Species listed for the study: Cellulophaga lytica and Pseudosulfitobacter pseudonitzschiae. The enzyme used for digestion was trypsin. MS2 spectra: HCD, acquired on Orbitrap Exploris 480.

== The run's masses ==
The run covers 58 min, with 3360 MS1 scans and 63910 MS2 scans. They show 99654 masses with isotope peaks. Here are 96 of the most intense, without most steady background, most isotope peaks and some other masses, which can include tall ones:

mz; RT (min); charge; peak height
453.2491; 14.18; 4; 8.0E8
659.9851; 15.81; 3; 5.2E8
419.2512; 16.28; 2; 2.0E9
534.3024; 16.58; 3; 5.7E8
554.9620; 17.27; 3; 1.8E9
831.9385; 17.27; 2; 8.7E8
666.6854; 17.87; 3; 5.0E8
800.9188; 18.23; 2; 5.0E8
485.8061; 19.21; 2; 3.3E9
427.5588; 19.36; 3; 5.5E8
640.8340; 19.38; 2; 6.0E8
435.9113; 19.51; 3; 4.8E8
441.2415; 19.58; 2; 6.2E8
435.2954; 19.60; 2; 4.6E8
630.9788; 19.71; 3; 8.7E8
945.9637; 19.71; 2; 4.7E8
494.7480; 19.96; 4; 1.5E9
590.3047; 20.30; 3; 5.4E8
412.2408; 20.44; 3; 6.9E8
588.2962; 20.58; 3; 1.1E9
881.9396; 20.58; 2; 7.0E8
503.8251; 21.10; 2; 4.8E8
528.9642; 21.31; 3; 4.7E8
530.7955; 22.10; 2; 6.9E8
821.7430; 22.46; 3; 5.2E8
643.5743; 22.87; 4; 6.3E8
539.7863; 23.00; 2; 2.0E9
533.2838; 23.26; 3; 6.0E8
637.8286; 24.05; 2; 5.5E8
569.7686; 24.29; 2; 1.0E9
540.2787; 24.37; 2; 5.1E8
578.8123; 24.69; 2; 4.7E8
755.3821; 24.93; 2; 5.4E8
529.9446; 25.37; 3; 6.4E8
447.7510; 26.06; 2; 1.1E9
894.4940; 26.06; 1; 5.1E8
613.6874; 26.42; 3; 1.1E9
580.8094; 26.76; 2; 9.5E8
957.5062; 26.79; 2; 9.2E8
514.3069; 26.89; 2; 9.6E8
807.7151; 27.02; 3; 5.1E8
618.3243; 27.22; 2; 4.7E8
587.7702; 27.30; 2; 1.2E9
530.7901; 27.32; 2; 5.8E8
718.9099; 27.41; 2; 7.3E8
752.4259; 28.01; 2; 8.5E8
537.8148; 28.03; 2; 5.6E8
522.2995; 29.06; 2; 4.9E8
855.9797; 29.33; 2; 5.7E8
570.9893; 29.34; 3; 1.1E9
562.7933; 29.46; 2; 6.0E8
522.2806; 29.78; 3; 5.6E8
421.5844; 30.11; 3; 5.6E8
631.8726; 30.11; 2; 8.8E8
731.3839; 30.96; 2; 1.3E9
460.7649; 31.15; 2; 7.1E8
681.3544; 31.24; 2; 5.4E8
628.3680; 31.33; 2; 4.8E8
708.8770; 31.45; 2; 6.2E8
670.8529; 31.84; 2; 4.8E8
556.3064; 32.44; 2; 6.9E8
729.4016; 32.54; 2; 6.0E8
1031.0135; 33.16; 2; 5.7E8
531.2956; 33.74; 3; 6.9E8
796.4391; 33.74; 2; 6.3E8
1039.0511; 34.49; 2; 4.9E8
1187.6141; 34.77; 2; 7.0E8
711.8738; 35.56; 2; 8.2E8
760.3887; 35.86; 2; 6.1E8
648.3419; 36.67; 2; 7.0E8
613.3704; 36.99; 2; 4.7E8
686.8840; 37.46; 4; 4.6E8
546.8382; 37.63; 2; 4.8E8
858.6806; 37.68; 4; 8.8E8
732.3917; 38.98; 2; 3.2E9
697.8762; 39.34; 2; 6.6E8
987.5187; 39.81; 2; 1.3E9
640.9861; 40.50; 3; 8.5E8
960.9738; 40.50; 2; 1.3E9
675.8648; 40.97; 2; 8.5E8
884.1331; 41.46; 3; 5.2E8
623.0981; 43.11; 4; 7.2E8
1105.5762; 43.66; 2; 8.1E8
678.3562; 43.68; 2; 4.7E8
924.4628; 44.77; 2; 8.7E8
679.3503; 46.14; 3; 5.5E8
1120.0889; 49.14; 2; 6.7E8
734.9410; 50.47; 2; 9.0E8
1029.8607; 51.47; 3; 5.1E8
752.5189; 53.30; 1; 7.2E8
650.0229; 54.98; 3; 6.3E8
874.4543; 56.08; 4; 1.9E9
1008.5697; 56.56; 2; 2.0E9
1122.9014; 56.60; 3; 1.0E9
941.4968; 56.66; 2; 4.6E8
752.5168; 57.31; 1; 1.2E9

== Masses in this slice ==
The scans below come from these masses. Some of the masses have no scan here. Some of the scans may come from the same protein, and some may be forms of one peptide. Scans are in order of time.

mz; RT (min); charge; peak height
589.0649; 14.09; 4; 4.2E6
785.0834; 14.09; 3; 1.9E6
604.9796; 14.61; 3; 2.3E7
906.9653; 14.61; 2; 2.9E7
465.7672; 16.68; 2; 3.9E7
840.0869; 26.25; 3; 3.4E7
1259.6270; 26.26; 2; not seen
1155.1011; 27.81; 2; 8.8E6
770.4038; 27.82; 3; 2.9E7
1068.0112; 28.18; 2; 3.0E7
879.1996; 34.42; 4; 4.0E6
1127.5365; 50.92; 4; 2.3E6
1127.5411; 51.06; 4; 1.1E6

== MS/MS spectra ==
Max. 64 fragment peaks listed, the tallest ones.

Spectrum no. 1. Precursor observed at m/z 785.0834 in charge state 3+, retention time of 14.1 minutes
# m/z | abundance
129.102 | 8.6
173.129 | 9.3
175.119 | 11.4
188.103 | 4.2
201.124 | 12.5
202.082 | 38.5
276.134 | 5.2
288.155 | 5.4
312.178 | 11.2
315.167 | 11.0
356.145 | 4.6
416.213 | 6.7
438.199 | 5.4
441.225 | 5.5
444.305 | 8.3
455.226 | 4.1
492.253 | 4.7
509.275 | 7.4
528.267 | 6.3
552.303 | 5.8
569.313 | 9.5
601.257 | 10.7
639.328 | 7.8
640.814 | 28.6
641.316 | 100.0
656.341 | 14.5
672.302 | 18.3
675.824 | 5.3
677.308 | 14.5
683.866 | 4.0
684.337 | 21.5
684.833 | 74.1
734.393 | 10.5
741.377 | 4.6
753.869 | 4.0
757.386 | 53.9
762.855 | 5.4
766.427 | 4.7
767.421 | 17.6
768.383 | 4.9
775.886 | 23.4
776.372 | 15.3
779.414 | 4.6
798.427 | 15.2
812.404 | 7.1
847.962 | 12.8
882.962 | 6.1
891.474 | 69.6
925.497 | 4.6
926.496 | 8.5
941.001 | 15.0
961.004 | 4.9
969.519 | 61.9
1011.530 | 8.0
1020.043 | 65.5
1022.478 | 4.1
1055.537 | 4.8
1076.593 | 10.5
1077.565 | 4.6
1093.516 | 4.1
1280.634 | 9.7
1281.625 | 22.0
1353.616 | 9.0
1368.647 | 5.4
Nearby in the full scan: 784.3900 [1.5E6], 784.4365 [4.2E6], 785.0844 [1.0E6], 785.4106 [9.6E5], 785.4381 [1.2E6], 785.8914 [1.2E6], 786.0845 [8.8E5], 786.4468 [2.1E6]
Hits:
1) SNLTGVSVQTSQNNVHKDIRR: 99%
Source protein: Carbohydrate binding family 6 (Celly_3114, F0RDX6)
Fragment assignments: 175.119: y1, 202.082: b2, 315.167: b3, 416.213: b4, 444.305: y3, 455.226: b5-18, 683.866: y11^2, 734.393: y12^2, 741.377: b8-17, 779.414: precursor-17^3, 798.427: y13^2, 847.962: y14^2, 882.962: y15-17^2, 891.474: y15^2, 941.001: y16^2, 961.004: y17-17^2, 969.519: y17^2, 1011.530: y18-17^2, 1020.043: y18^2, 1076.593: y19^2

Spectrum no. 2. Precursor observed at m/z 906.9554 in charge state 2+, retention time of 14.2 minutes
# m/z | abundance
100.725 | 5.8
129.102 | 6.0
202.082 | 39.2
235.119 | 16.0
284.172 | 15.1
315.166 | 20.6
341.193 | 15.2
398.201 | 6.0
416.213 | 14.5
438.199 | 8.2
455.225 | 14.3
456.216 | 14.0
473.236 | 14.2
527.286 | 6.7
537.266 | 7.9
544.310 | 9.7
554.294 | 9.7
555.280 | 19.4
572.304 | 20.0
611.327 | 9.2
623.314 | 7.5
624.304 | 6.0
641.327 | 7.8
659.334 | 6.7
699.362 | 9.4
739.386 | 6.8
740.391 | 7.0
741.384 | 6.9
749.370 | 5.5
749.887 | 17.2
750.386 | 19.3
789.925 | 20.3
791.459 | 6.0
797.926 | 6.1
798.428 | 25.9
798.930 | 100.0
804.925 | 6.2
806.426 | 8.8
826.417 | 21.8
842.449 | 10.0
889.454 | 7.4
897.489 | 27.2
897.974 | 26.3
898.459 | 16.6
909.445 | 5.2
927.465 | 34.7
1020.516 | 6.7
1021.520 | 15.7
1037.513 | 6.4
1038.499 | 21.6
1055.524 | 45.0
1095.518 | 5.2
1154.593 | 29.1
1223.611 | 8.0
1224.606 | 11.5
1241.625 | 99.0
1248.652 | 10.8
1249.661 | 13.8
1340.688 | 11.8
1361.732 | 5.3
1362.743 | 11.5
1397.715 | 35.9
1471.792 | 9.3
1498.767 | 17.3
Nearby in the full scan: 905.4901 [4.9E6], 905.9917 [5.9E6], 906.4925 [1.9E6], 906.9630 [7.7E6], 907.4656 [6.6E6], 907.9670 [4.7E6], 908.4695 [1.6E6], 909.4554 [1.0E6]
Compared with scan 1, this peptide measures about 540.33 Da lighter. The peaks in common include scan 1's b2, b3 and b4. Moved by the same mass, divided by the ion's charge: that scan's y17^2 to 699.362 (y13^2 here), y18^2 to 749.887 (y14^2 here), y19^2 to 806.426 (y15^2 here).
Hits:
1) SNLTGVSVQTSQNNVHK: 90%
Source protein: Carbohydrate binding family 6 (Celly_3114, F0RDX6)
Fragment assignments: 129.102: y1-18, 202.082: b2, 284.172: y2, 315.166: b3, 398.201: b4-18, 416.213: b4, 455.225: b5-18, 473.236: b5, 544.310: a6, 554.294: b6-18, 555.280: b6-17, 572.304: b6, 611.327: y5, 641.327: b7-18, 659.334: b7, 699.362: y13^2, 739.386: y6, 740.391: b8-18, 741.384: b8-17, 749.887: y14^2, 750.386: y14^2 iso1, 806.426: y15^2, 826.417: y7, 898.459: precursor-17^2, 927.465: y8, 1037.513: y9-18, 1038.499: y9-17, 1055.524: y9, 1154.593: y10, 1223.611: y11-18, 1224.606: y11-17, 1241.625: y11, 1340.688: y12, 1397.715: y13, 1498.767: y14

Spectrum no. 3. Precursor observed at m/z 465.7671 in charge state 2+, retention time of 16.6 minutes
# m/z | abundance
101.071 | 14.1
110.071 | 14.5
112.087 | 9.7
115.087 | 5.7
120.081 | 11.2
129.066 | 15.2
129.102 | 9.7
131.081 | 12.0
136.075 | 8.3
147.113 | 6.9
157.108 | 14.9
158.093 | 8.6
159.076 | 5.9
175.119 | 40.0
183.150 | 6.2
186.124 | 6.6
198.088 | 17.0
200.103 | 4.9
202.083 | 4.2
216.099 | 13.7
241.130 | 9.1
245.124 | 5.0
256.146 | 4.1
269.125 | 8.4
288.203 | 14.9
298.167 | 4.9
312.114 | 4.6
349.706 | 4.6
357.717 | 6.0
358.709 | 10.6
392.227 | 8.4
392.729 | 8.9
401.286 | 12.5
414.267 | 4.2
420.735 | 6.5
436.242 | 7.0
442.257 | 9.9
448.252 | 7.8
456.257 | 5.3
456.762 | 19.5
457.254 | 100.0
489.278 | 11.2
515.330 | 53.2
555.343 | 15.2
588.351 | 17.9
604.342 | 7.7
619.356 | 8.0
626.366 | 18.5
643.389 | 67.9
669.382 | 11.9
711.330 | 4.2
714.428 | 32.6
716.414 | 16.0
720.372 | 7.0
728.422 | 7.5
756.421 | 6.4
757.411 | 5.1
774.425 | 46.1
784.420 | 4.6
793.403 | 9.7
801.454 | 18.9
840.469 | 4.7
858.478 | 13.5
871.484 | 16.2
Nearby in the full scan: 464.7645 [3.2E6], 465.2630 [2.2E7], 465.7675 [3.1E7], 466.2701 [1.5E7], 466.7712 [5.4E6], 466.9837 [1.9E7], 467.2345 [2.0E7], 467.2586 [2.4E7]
Hits:
1) RWVINSR: 98%
Source protein: Carbohydrate binding family 6 (Celly_3114, F0RDX6)
Fragment assignments: 112.087: Imm-R-17, 157.108: y1-18, 158.093: y1-17, 175.119: y1, 245.124: y2-17, 414.267: a3, 442.257: b3, 456.762: precursor-18^2, 457.254: precursor-17^2, 489.278: y4, 555.343: b4, 588.351: y5, 669.382: b5, 728.422: a6, 756.421: b6, 757.411: y6-17, 774.425: y6
Probable co-eluting peptide: AGSAQNLLR, 2+, precursor 465.26. Ions: 129.066: b2, 216.099: b3, 288.203: y2, 401.286: y3, 515.330: y4, 643.389: y5, 714.428: y6, 801.454: y7, 858.478: y8

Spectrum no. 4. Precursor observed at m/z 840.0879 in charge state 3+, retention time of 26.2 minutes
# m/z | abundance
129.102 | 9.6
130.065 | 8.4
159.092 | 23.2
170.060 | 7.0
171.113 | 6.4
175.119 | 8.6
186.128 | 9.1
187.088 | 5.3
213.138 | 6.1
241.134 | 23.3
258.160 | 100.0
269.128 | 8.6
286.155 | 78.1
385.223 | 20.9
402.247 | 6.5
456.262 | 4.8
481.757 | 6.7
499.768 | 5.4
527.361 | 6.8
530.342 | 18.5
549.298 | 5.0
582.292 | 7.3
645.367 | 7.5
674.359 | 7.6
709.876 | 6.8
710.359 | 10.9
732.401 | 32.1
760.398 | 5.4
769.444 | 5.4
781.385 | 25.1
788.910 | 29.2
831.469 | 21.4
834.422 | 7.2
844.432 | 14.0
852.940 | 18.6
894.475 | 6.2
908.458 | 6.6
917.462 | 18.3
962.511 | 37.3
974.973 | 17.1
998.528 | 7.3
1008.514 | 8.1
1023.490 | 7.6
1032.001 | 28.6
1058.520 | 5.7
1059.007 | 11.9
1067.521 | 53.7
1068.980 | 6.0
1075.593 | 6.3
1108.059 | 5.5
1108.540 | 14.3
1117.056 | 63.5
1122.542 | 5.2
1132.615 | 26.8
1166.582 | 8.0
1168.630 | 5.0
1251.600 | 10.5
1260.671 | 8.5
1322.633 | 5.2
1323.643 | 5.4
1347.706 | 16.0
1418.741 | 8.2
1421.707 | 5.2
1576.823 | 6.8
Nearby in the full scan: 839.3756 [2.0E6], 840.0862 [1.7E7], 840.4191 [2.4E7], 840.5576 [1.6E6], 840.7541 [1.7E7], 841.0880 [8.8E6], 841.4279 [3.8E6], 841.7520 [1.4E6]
Hits:
1) WVVANDEQGTASQGIMVSDKQVR: 99%
Source protein: Carbohydrate binding family 6 (Celly_3114, F0RDX6)
Fragment assignments: 159.092: Imm-W, 171.113: internal VA, 175.119: y1, 258.160: a2, 286.155: b2, 385.223: b3, 402.247: y3, 456.262: b4, 481.757: y8^2, 530.342: y4, 645.367: y5, 674.359: y12^2, 709.876: y13^2, 732.401: y6, 760.398: y14^2, 788.910: y15^2, 831.469: y7, 844.432: y16-17^2, 852.940: y16^2, 908.458: y17-18^2, 917.462: y17^2, 962.511: y8, 974.973: y18^2, 1023.490: y19-17^2, 1032.001: y19^2, 1058.520: y20-18^2, 1059.007: b20^2, 1067.521: y20^2, 1075.593: y9, 1108.540: y21-17^2, 1117.056: y21^2, 1132.615: y10, 1166.582: y22^2, 1260.671: y11, 1347.706: y12, 1418.741: y13, 1576.823: y15

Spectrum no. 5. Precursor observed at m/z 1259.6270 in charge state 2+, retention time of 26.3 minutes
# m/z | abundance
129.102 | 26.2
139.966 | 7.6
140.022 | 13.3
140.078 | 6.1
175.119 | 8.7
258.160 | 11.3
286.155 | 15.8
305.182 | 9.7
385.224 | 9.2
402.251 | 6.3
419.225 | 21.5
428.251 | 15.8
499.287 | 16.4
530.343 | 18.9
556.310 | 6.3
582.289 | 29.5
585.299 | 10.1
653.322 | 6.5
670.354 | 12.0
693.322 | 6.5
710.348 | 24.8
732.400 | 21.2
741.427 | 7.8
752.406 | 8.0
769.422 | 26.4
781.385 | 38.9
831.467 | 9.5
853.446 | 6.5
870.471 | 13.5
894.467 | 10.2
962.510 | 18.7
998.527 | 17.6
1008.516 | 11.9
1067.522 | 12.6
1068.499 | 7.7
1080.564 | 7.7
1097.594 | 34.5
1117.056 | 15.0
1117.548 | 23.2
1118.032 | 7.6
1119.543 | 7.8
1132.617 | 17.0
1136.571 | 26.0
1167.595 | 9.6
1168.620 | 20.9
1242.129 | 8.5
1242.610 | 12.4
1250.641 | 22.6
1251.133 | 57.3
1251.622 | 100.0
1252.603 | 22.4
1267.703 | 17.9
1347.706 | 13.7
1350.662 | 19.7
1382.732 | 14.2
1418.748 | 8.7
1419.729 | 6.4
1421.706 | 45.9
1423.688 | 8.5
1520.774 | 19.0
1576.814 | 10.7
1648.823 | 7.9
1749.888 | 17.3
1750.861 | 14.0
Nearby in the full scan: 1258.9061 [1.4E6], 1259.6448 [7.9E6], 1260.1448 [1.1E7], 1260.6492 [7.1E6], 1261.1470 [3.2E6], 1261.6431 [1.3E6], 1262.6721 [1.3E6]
Same neutral mass as scan 4, at another charge and at about the same time. Recurring here: scan 4's y7, y8, y10, y12, y13, y15, y20^2 and y21^2.
Hits:
1) WVVANDEQGTASQGIMVSDKQVR: 99%
Source protein: Carbohydrate binding family 6 (Celly_3114, F0RDX6)
Fragment assignments: 175.119: y1, 258.160: a2, 286.155: b2, 385.224: b3, 402.251: y3, 530.343: y4, 732.400: y6, 831.467: y7, 962.510: y8, 1067.522: y20^2, 1117.056: y21^2, 1132.617: y10, 1347.706: y12, 1418.748: y13, 1576.814: y15

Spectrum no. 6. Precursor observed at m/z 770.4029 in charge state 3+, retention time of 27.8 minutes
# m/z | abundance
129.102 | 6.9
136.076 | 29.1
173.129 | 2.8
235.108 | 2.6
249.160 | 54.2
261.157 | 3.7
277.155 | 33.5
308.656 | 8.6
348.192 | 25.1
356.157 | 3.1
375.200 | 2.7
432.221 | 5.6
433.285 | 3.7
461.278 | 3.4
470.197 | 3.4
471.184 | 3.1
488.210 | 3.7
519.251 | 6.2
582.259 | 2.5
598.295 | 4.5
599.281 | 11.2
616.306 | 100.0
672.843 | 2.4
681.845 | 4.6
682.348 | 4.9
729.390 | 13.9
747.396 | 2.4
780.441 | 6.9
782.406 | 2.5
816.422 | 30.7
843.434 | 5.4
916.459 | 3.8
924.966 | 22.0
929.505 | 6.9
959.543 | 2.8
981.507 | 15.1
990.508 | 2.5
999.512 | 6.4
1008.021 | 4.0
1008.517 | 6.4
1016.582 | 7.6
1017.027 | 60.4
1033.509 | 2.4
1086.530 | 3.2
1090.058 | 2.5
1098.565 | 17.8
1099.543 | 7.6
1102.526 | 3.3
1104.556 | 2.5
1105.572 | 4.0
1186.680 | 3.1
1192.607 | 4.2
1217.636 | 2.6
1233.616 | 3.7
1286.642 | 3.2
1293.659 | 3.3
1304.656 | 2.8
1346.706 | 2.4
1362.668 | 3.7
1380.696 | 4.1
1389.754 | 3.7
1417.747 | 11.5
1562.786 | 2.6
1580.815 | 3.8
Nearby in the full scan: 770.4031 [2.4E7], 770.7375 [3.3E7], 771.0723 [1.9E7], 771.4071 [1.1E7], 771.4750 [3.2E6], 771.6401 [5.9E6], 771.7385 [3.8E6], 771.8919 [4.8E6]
Hits:
1) IYAIYRPNGGSTSLSLPSGNNK: 99%
Source protein: Carbohydrate binding family 6 (Celly_3114, F0RDX6)
Fragment assignments: 129.102: y1-18, 136.076: Imm-Y, 235.108: internal YA, 249.160: a2, 261.157: y2, 277.155: b2, 308.656: y6^2, 348.192: b3, 356.157: internal PSGN, 375.200: y3, 432.221: y4, 433.285: a4, 461.278: b4, 470.197: internal PSGNN, 519.251: y5, 598.295: y6-18, 599.281: y6-17, 616.306: y6, 681.845: b13-18^2, 682.348: b13-18^2 iso1, 729.390: y7, 747.396: b14^2, 780.441: b6, 816.422: y8, 843.434: y17^2, 916.459: y18-17^2, 924.966: y18^2, 929.505: y9, 981.507: y19^2, 999.512: y10-17, 1008.021: y20-18^2, 1008.517: y20-17^2, 1017.027: y20^2, 1098.565: y21^2, 1105.572: b10, 1192.607: b11, 1293.659: b12, 1380.696: b13, 1562.786: b15-18, 1580.815: b15

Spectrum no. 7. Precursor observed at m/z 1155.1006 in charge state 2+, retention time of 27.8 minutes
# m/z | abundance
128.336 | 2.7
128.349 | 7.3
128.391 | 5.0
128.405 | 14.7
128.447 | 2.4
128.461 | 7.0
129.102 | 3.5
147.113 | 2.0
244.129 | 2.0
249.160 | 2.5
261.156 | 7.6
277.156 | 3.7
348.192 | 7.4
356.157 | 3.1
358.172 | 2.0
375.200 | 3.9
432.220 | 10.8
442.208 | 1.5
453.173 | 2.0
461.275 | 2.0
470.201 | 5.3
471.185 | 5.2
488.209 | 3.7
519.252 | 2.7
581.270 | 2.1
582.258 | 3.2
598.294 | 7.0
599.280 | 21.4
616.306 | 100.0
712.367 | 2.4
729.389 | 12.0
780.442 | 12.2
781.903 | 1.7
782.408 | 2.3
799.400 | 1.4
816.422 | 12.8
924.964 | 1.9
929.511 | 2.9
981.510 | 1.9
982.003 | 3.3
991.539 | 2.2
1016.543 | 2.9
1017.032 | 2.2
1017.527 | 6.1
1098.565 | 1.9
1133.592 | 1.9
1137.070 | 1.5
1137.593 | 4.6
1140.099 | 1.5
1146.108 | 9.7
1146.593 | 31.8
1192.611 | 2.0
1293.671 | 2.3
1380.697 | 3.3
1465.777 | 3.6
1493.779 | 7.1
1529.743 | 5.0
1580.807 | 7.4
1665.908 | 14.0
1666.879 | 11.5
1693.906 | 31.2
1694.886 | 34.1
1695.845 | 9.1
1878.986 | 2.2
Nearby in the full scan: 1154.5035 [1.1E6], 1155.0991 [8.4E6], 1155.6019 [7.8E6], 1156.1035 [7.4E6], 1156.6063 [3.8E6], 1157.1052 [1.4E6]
Same neutral mass as scan 6, in a different charge state and at about the same time. Recurring here: that scan's y6, y7, y8, y9, y18^2, y19^2, y20^2 and y21^2.
Hits:
1) IYAIYRPNGGSTSLSLPSGNNK: 99%
Source protein: Carbohydrate binding family 6 (Celly_3114, F0RDX6)
Fragment assignments: 129.102: y1-18, 147.113: y1, 244.129: y2-17, 249.160: a2, 261.156: y2, 277.156: b2, 348.192: b3, 356.157: internal PSGN, 358.172: y3-17, 375.200: y3, 432.220: y4, 461.275: b4, 470.201: internal PSGNN, 519.252: y5, 598.294: y6-18, 599.280: y6-17, 616.306: y6, 712.367: y7-17, 729.389: y7, 780.442: b6, 781.903: b15-18^2, 782.408: b15-18^2 iso1, 799.400: y8-17, 816.422: y8, 924.964: y18^2, 929.511: y9, 981.510: y19^2, 982.003: y19^2 iso1, 991.539: b8, 1016.543: y10, 1017.032: y20^2, 1098.565: y21^2, 1146.108: precursor-18^2, 1146.593: precursor-17^2, 1192.611: b11, 1293.671: b12, 1380.697: b13, 1465.777: a14, 1493.779: b14, 1529.743: y16, 1580.807: b15, 1665.908: a16, 1693.906: b16

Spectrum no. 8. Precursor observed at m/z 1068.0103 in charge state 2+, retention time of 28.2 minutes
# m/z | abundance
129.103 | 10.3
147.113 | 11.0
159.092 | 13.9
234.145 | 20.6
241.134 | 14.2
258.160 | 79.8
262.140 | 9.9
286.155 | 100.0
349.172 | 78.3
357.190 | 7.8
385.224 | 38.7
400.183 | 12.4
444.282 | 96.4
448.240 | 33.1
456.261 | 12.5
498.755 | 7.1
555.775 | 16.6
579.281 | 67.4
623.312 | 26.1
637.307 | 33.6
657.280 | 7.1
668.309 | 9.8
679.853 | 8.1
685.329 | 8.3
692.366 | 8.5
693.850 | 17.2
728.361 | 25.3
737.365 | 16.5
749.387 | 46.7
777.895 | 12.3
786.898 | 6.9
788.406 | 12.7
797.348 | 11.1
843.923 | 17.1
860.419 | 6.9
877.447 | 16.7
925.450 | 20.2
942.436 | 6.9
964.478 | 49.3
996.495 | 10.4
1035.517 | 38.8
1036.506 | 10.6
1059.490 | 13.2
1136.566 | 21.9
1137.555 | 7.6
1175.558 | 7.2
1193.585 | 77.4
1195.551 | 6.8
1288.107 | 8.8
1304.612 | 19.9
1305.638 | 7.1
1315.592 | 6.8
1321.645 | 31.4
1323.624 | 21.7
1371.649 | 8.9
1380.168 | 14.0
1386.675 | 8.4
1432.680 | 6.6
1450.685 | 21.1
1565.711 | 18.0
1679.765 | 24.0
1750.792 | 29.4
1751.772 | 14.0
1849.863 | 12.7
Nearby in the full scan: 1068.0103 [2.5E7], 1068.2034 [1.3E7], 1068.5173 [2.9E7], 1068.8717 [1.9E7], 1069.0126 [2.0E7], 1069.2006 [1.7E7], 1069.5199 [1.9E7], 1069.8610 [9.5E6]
Against scan 5, this peptide measures about 383.23 Da lighter. The peaks in common include scan 5's b2 and b3. Shifted by that mass: scan 5's y4 to 147.113 (y1 here), y6 to 349.172 (y3 here), y7 to 448.240 (y4 here), y8 to 579.281 (y5 here), y10 to 749.387 (y7 here).
Hits:
1) WVVANDEQGTASQGIMVSDK: 99%
Source protein: Carbohydrate binding family 6 (Celly_3114, F0RDX6)
Fragment assignments: 129.103: y1-18, 147.113: y1, 159.092: Imm-W, 258.160: a2, 262.140: y2, 286.155: b2, 349.172: y3, 385.224: b3, 400.183: internal VAND, 448.240: y4, 456.261: b4, 579.281: y5, 668.309: b6-17, 685.329: b6, 692.366: y6, 749.387: y7, 797.348: b7-17, 860.419: y8-17, 877.447: y8, 942.436: b8, 964.478: y9, 1035.517: y10, 1059.490: precursor-17^2, 1136.566: y11, 1193.585: y12, 1304.612: y13-17, 1321.645: y13, 1432.680: y14-18, 1450.685: y14, 1565.711: y15, 1679.765: y16, 1750.792: y17, 1849.863: y18

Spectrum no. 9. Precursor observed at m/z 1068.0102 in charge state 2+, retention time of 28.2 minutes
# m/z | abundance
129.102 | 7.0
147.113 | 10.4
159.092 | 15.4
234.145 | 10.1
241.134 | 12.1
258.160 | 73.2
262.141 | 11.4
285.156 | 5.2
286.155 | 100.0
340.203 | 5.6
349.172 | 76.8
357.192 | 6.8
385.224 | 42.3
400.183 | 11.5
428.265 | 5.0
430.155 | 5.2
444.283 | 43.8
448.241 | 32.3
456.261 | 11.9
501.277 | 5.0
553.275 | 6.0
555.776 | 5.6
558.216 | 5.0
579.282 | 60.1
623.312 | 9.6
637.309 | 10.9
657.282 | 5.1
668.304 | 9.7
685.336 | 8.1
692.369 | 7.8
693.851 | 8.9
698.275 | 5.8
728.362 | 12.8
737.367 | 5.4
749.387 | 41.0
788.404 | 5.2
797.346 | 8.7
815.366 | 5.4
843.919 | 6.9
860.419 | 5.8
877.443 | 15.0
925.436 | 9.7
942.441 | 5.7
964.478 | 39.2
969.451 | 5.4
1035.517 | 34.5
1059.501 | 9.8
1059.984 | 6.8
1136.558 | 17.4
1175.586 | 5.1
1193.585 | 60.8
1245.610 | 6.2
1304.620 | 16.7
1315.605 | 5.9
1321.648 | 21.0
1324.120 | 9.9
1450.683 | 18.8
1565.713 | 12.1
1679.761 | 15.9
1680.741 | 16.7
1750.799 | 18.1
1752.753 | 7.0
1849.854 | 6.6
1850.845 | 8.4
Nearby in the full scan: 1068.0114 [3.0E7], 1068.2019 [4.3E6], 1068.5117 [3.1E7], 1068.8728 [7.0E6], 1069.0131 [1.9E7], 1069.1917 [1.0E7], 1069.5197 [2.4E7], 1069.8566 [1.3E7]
The same precursor as scan 8 and at about the same time. Recurring here: that scan's y11, y12, y13, y14, y15, y16, y17 and y18.
Hits:
1) WVVANDEQGTASQGIMVSDK: 99%
Source protein: Carbohydrate binding family 6 (Celly_3114, F0RDX6)
Fragment assignments: 129.102: y1-18, 147.113: y1, 159.092: Imm-W, 258.160: a2, 262.141: y2, 285.156: internal VAN, 286.155: b2, 349.172: y3, 385.224: b3, 400.183: internal VAND, 428.265: a4, 430.155: internal ANDE, 448.241: y4, 456.261: b4, 553.275: b5-17, 579.282: y5, 668.304: b6-17, 685.336: b6, 692.369: y6, 749.387: y7, 797.346: b7-17, 860.419: y8-17, 877.443: y8, 925.436: y18^2, 942.441: b8, 964.478: y9, 1035.517: y10, 1059.501: precursor-17^2, 1136.558: y11, 1193.585: y12, 1304.620: y13-17, 1321.648: y13, 1450.683: y14, 1565.713: y15, 1679.761: y16, 1750.799: y17, 1849.854: y18, 1850.845: y18 iso1

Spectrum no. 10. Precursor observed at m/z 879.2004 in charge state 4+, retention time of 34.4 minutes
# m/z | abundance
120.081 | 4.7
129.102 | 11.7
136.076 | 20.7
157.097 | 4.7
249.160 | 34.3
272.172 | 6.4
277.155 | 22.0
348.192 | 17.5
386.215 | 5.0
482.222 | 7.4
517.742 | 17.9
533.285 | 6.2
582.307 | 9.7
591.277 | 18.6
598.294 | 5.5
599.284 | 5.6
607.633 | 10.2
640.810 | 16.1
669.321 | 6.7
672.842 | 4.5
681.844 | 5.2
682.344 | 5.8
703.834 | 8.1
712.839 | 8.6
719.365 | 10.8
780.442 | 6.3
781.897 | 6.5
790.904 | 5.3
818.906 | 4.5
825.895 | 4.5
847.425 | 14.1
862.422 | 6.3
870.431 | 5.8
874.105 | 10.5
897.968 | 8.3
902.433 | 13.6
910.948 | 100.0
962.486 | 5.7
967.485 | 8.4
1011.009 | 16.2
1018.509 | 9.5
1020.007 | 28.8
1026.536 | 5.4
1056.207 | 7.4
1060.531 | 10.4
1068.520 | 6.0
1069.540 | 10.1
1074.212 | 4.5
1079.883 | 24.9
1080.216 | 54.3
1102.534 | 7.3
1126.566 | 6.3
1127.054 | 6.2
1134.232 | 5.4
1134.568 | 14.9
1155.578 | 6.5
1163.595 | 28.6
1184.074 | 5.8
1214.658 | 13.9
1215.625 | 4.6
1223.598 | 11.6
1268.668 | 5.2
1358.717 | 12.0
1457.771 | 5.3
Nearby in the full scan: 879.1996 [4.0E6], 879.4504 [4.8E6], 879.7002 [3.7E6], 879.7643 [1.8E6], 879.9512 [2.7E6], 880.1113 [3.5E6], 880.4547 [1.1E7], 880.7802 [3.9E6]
Compared with scan 6, this peptide measures about 1204.59 Da heavier. Recurring here: scan 6's b2, b3 and b6. Moved by the same mass, divided by the ion's charge: scan 6's y6^2 to 910.948 (y15^2 here).
Hits:
1) IYAIYRPNGGSTSLSLPSGNNKYNVQWFNPR: 99%
Source protein: Carbohydrate binding family 6 (Celly_3114, F0RDX6)
Fragment assignments: 120.081: Imm-F, 136.076: Imm-Y, 249.160: a2, 272.172: y2, 277.155: b2, 348.192: b3, 386.215: y3, 533.285: y4, 598.294: internal PSGNNK, 607.633: y15^3, 681.844: b13-18^2, 682.344: b13-17^2, 719.365: y5, 780.442: b6, 781.897: b15-18^2, 790.904: b15^2, 818.906: y13^2, 847.425: y6, 862.422: y14^2, 902.433: y15-17^2, 910.948: y15^2, 967.485: y16^2, 1011.009: y17^2, 1018.509: y27^3, 1056.207: y28^3, 1060.531: y8, 1079.883: y29^3, 1080.216: y29^3 iso1, 1134.232: y30^3, 1134.568: y30^3 iso1, 1223.598: y9

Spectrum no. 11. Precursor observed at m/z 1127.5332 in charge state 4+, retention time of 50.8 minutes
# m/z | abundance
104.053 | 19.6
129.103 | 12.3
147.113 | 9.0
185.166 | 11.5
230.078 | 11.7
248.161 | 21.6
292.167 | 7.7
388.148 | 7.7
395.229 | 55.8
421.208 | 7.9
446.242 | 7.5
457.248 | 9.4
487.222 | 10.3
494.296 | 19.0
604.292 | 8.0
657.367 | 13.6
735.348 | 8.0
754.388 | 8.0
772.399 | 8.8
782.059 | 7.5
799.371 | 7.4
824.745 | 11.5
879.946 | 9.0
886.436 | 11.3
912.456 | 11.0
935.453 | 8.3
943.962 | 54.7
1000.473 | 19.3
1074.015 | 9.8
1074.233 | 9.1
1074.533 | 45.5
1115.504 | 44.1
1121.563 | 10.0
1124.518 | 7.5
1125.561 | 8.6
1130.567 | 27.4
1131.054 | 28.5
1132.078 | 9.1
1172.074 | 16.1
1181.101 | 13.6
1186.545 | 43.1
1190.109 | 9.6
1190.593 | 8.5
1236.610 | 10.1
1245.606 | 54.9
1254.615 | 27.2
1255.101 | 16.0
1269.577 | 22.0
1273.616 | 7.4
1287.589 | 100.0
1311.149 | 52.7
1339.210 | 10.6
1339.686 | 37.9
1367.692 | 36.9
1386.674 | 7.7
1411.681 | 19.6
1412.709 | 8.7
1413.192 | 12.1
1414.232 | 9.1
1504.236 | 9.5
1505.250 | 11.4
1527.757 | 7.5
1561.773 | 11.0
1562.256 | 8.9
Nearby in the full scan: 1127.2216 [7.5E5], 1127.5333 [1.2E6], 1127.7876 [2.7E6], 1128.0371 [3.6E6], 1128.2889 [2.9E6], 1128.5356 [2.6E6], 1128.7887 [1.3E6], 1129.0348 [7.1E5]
Hits:
1) YKEGSYALSFFNTHLQPYLTEMISADNVTADNNDYVFTK: 99%
Source protein: Carbohydrate binding family 6 (Celly_3114, F0RDX6)
Fragment assignments: 104.053: Imm-M, 129.103: y1-18, 147.113: y1, 230.078: internal DN, 248.161: y2, 292.167: b2, 388.148: internal SADN, 395.229: y3, 421.208: b3, 494.296: y4, 657.367: y5, 754.388: y6-18, 772.399: y6, 799.371: b7, 879.946: b15^2, 886.436: y7, 912.456: b8, 935.453: b16-17^2, 943.962: b16^2, 1000.473: y8, 1074.015: b18^2, 1115.504: y9, 1121.563: b19-18^2, 1124.518: y20^2, 1130.567: b19^2, 1172.074: b20-18^2, 1181.101: b20^2, 1186.545: y10, 1236.610: b21-18^2, 1245.606: b21^2, 1269.577: y11-18, 1287.589: y11, 1311.149: b22^2, 1367.692: b23^2, 1386.674: y12, 1504.236: b26^2

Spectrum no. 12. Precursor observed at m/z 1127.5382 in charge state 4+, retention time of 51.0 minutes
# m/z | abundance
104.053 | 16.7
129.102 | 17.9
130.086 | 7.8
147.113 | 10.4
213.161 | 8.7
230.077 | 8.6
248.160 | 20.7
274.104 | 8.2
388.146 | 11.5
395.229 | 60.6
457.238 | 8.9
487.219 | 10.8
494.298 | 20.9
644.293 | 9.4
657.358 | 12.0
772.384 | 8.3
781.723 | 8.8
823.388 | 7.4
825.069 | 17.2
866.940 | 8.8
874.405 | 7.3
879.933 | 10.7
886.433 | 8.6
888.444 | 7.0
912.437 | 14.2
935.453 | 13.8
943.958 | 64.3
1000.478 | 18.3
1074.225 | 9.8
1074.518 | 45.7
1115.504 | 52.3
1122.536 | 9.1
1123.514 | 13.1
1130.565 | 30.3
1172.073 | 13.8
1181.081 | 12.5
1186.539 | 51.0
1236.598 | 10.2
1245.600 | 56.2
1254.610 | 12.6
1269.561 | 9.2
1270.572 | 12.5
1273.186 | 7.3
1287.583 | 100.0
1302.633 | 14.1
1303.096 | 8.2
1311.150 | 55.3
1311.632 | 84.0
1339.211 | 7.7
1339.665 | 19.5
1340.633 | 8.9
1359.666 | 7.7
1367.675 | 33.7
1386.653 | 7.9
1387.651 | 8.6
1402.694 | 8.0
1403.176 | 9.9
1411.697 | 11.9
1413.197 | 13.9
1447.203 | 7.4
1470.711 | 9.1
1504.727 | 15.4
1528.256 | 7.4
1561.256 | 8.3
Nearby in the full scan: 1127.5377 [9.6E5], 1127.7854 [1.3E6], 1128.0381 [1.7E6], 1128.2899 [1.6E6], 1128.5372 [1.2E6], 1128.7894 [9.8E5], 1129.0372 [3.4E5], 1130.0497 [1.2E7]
Same precursor as scan 11 and at about the same time. Shared peaks include scan 11's y5, y6, y7, y8, y9, y10, y11 and y12.
Hits:
1) YKEGSYALSFFNTHLQPYLTEMISADNVTADNNDYVFTK: 99%
Source protein: Carbohydrate binding family 6 (Celly_3114, F0RDX6)
Fragment assignments: 104.053: Imm-M, 129.102: y1-18, 130.086: y1-17, 147.113: y1, 230.077: internal DN, 248.160: y2, 274.104: internal EGS, 388.146: internal SADN, 395.229: y3, 494.298: y4, 644.293: y11^2, 657.358: y5, 772.384: y6, 823.388: b14^2, 874.405: b22^3, 879.933: b15^2, 886.433: y7, 912.437: b8, 935.453: b16-17^2, 943.958: b16^2, 1000.478: y8, 1115.504: y9, 1130.565: b19^2, 1172.073: b20-18^2, 1181.081: b20^2, 1186.539: y10, 1236.598: b21-18^2, 1245.600: b21^2, 1269.561: y11-18, 1270.572: y11-17, 1287.583: y11, 1367.675: b23^2, 1386.653: y12, 1387.651: y12 iso1, 1561.256: b27^2

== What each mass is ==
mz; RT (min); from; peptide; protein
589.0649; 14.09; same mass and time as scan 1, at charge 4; SNLTGVSVQTSQNNVHKDIRR; Carbohydrate binding family 6 (F0RDX6)
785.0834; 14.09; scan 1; SNLTGVSVQTSQNNVHKDIRR; Carbohydrate binding family 6 (F0RDX6)
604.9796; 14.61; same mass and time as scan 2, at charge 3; SNLTGVSVQTSQNNVHK; Carbohydrate binding family 6 (F0RDX6)
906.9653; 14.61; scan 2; SNLTGVSVQTSQNNVHK; Carbohydrate binding family 6 (F0RDX6)
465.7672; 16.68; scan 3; RWVINSR; Carbohydrate binding family 6 (F0RDX6)
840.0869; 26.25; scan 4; WVVANDEQGTASQGIMVSDKQVR; Carbohydrate binding family 6 (F0RDX6)
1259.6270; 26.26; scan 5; WVVANDEQGTASQGIMVSDKQVR; Carbohydrate binding family 6 (F0RDX6)
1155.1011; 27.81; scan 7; IYAIYRPNGGSTSLSLPSGNNK; Carbohydrate binding family 6 (F0RDX6)
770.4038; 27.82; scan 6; IYAIYRPNGGSTSLSLPSGNNK; Carbohydrate binding family 6 (F0RDX6)
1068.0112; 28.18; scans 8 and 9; WVVANDEQGTASQGIMVSDK; Carbohydrate binding family 6 (F0RDX6)
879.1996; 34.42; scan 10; IYAIYRPNGGSTSLSLPSGNNKYNVQWFNPR; Carbohydrate binding family 6 (F0RDX6)
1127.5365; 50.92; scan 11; YKEGSYALSFFNTHLQPYLTEMISADNVTADNNDYVFTK; Carbohydrate binding family 6 (F0RDX6)
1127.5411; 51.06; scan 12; YKEGSYALSFFNTHLQPYLTEMISADNVTADNNDYVFTK; Carbohydrate binding family 6 (F0RDX6)

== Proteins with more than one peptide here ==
- Scans 1, 2, 3, 4, 5, 6, 7, 8, 9, 10, 11 and 12: 8 peptides of Carbohydrate binding family 6 (Celly_3114, F0RDX6). These scans cover residues 442-468, 474-496, 536-574 and 578-608 of its 1233 residues.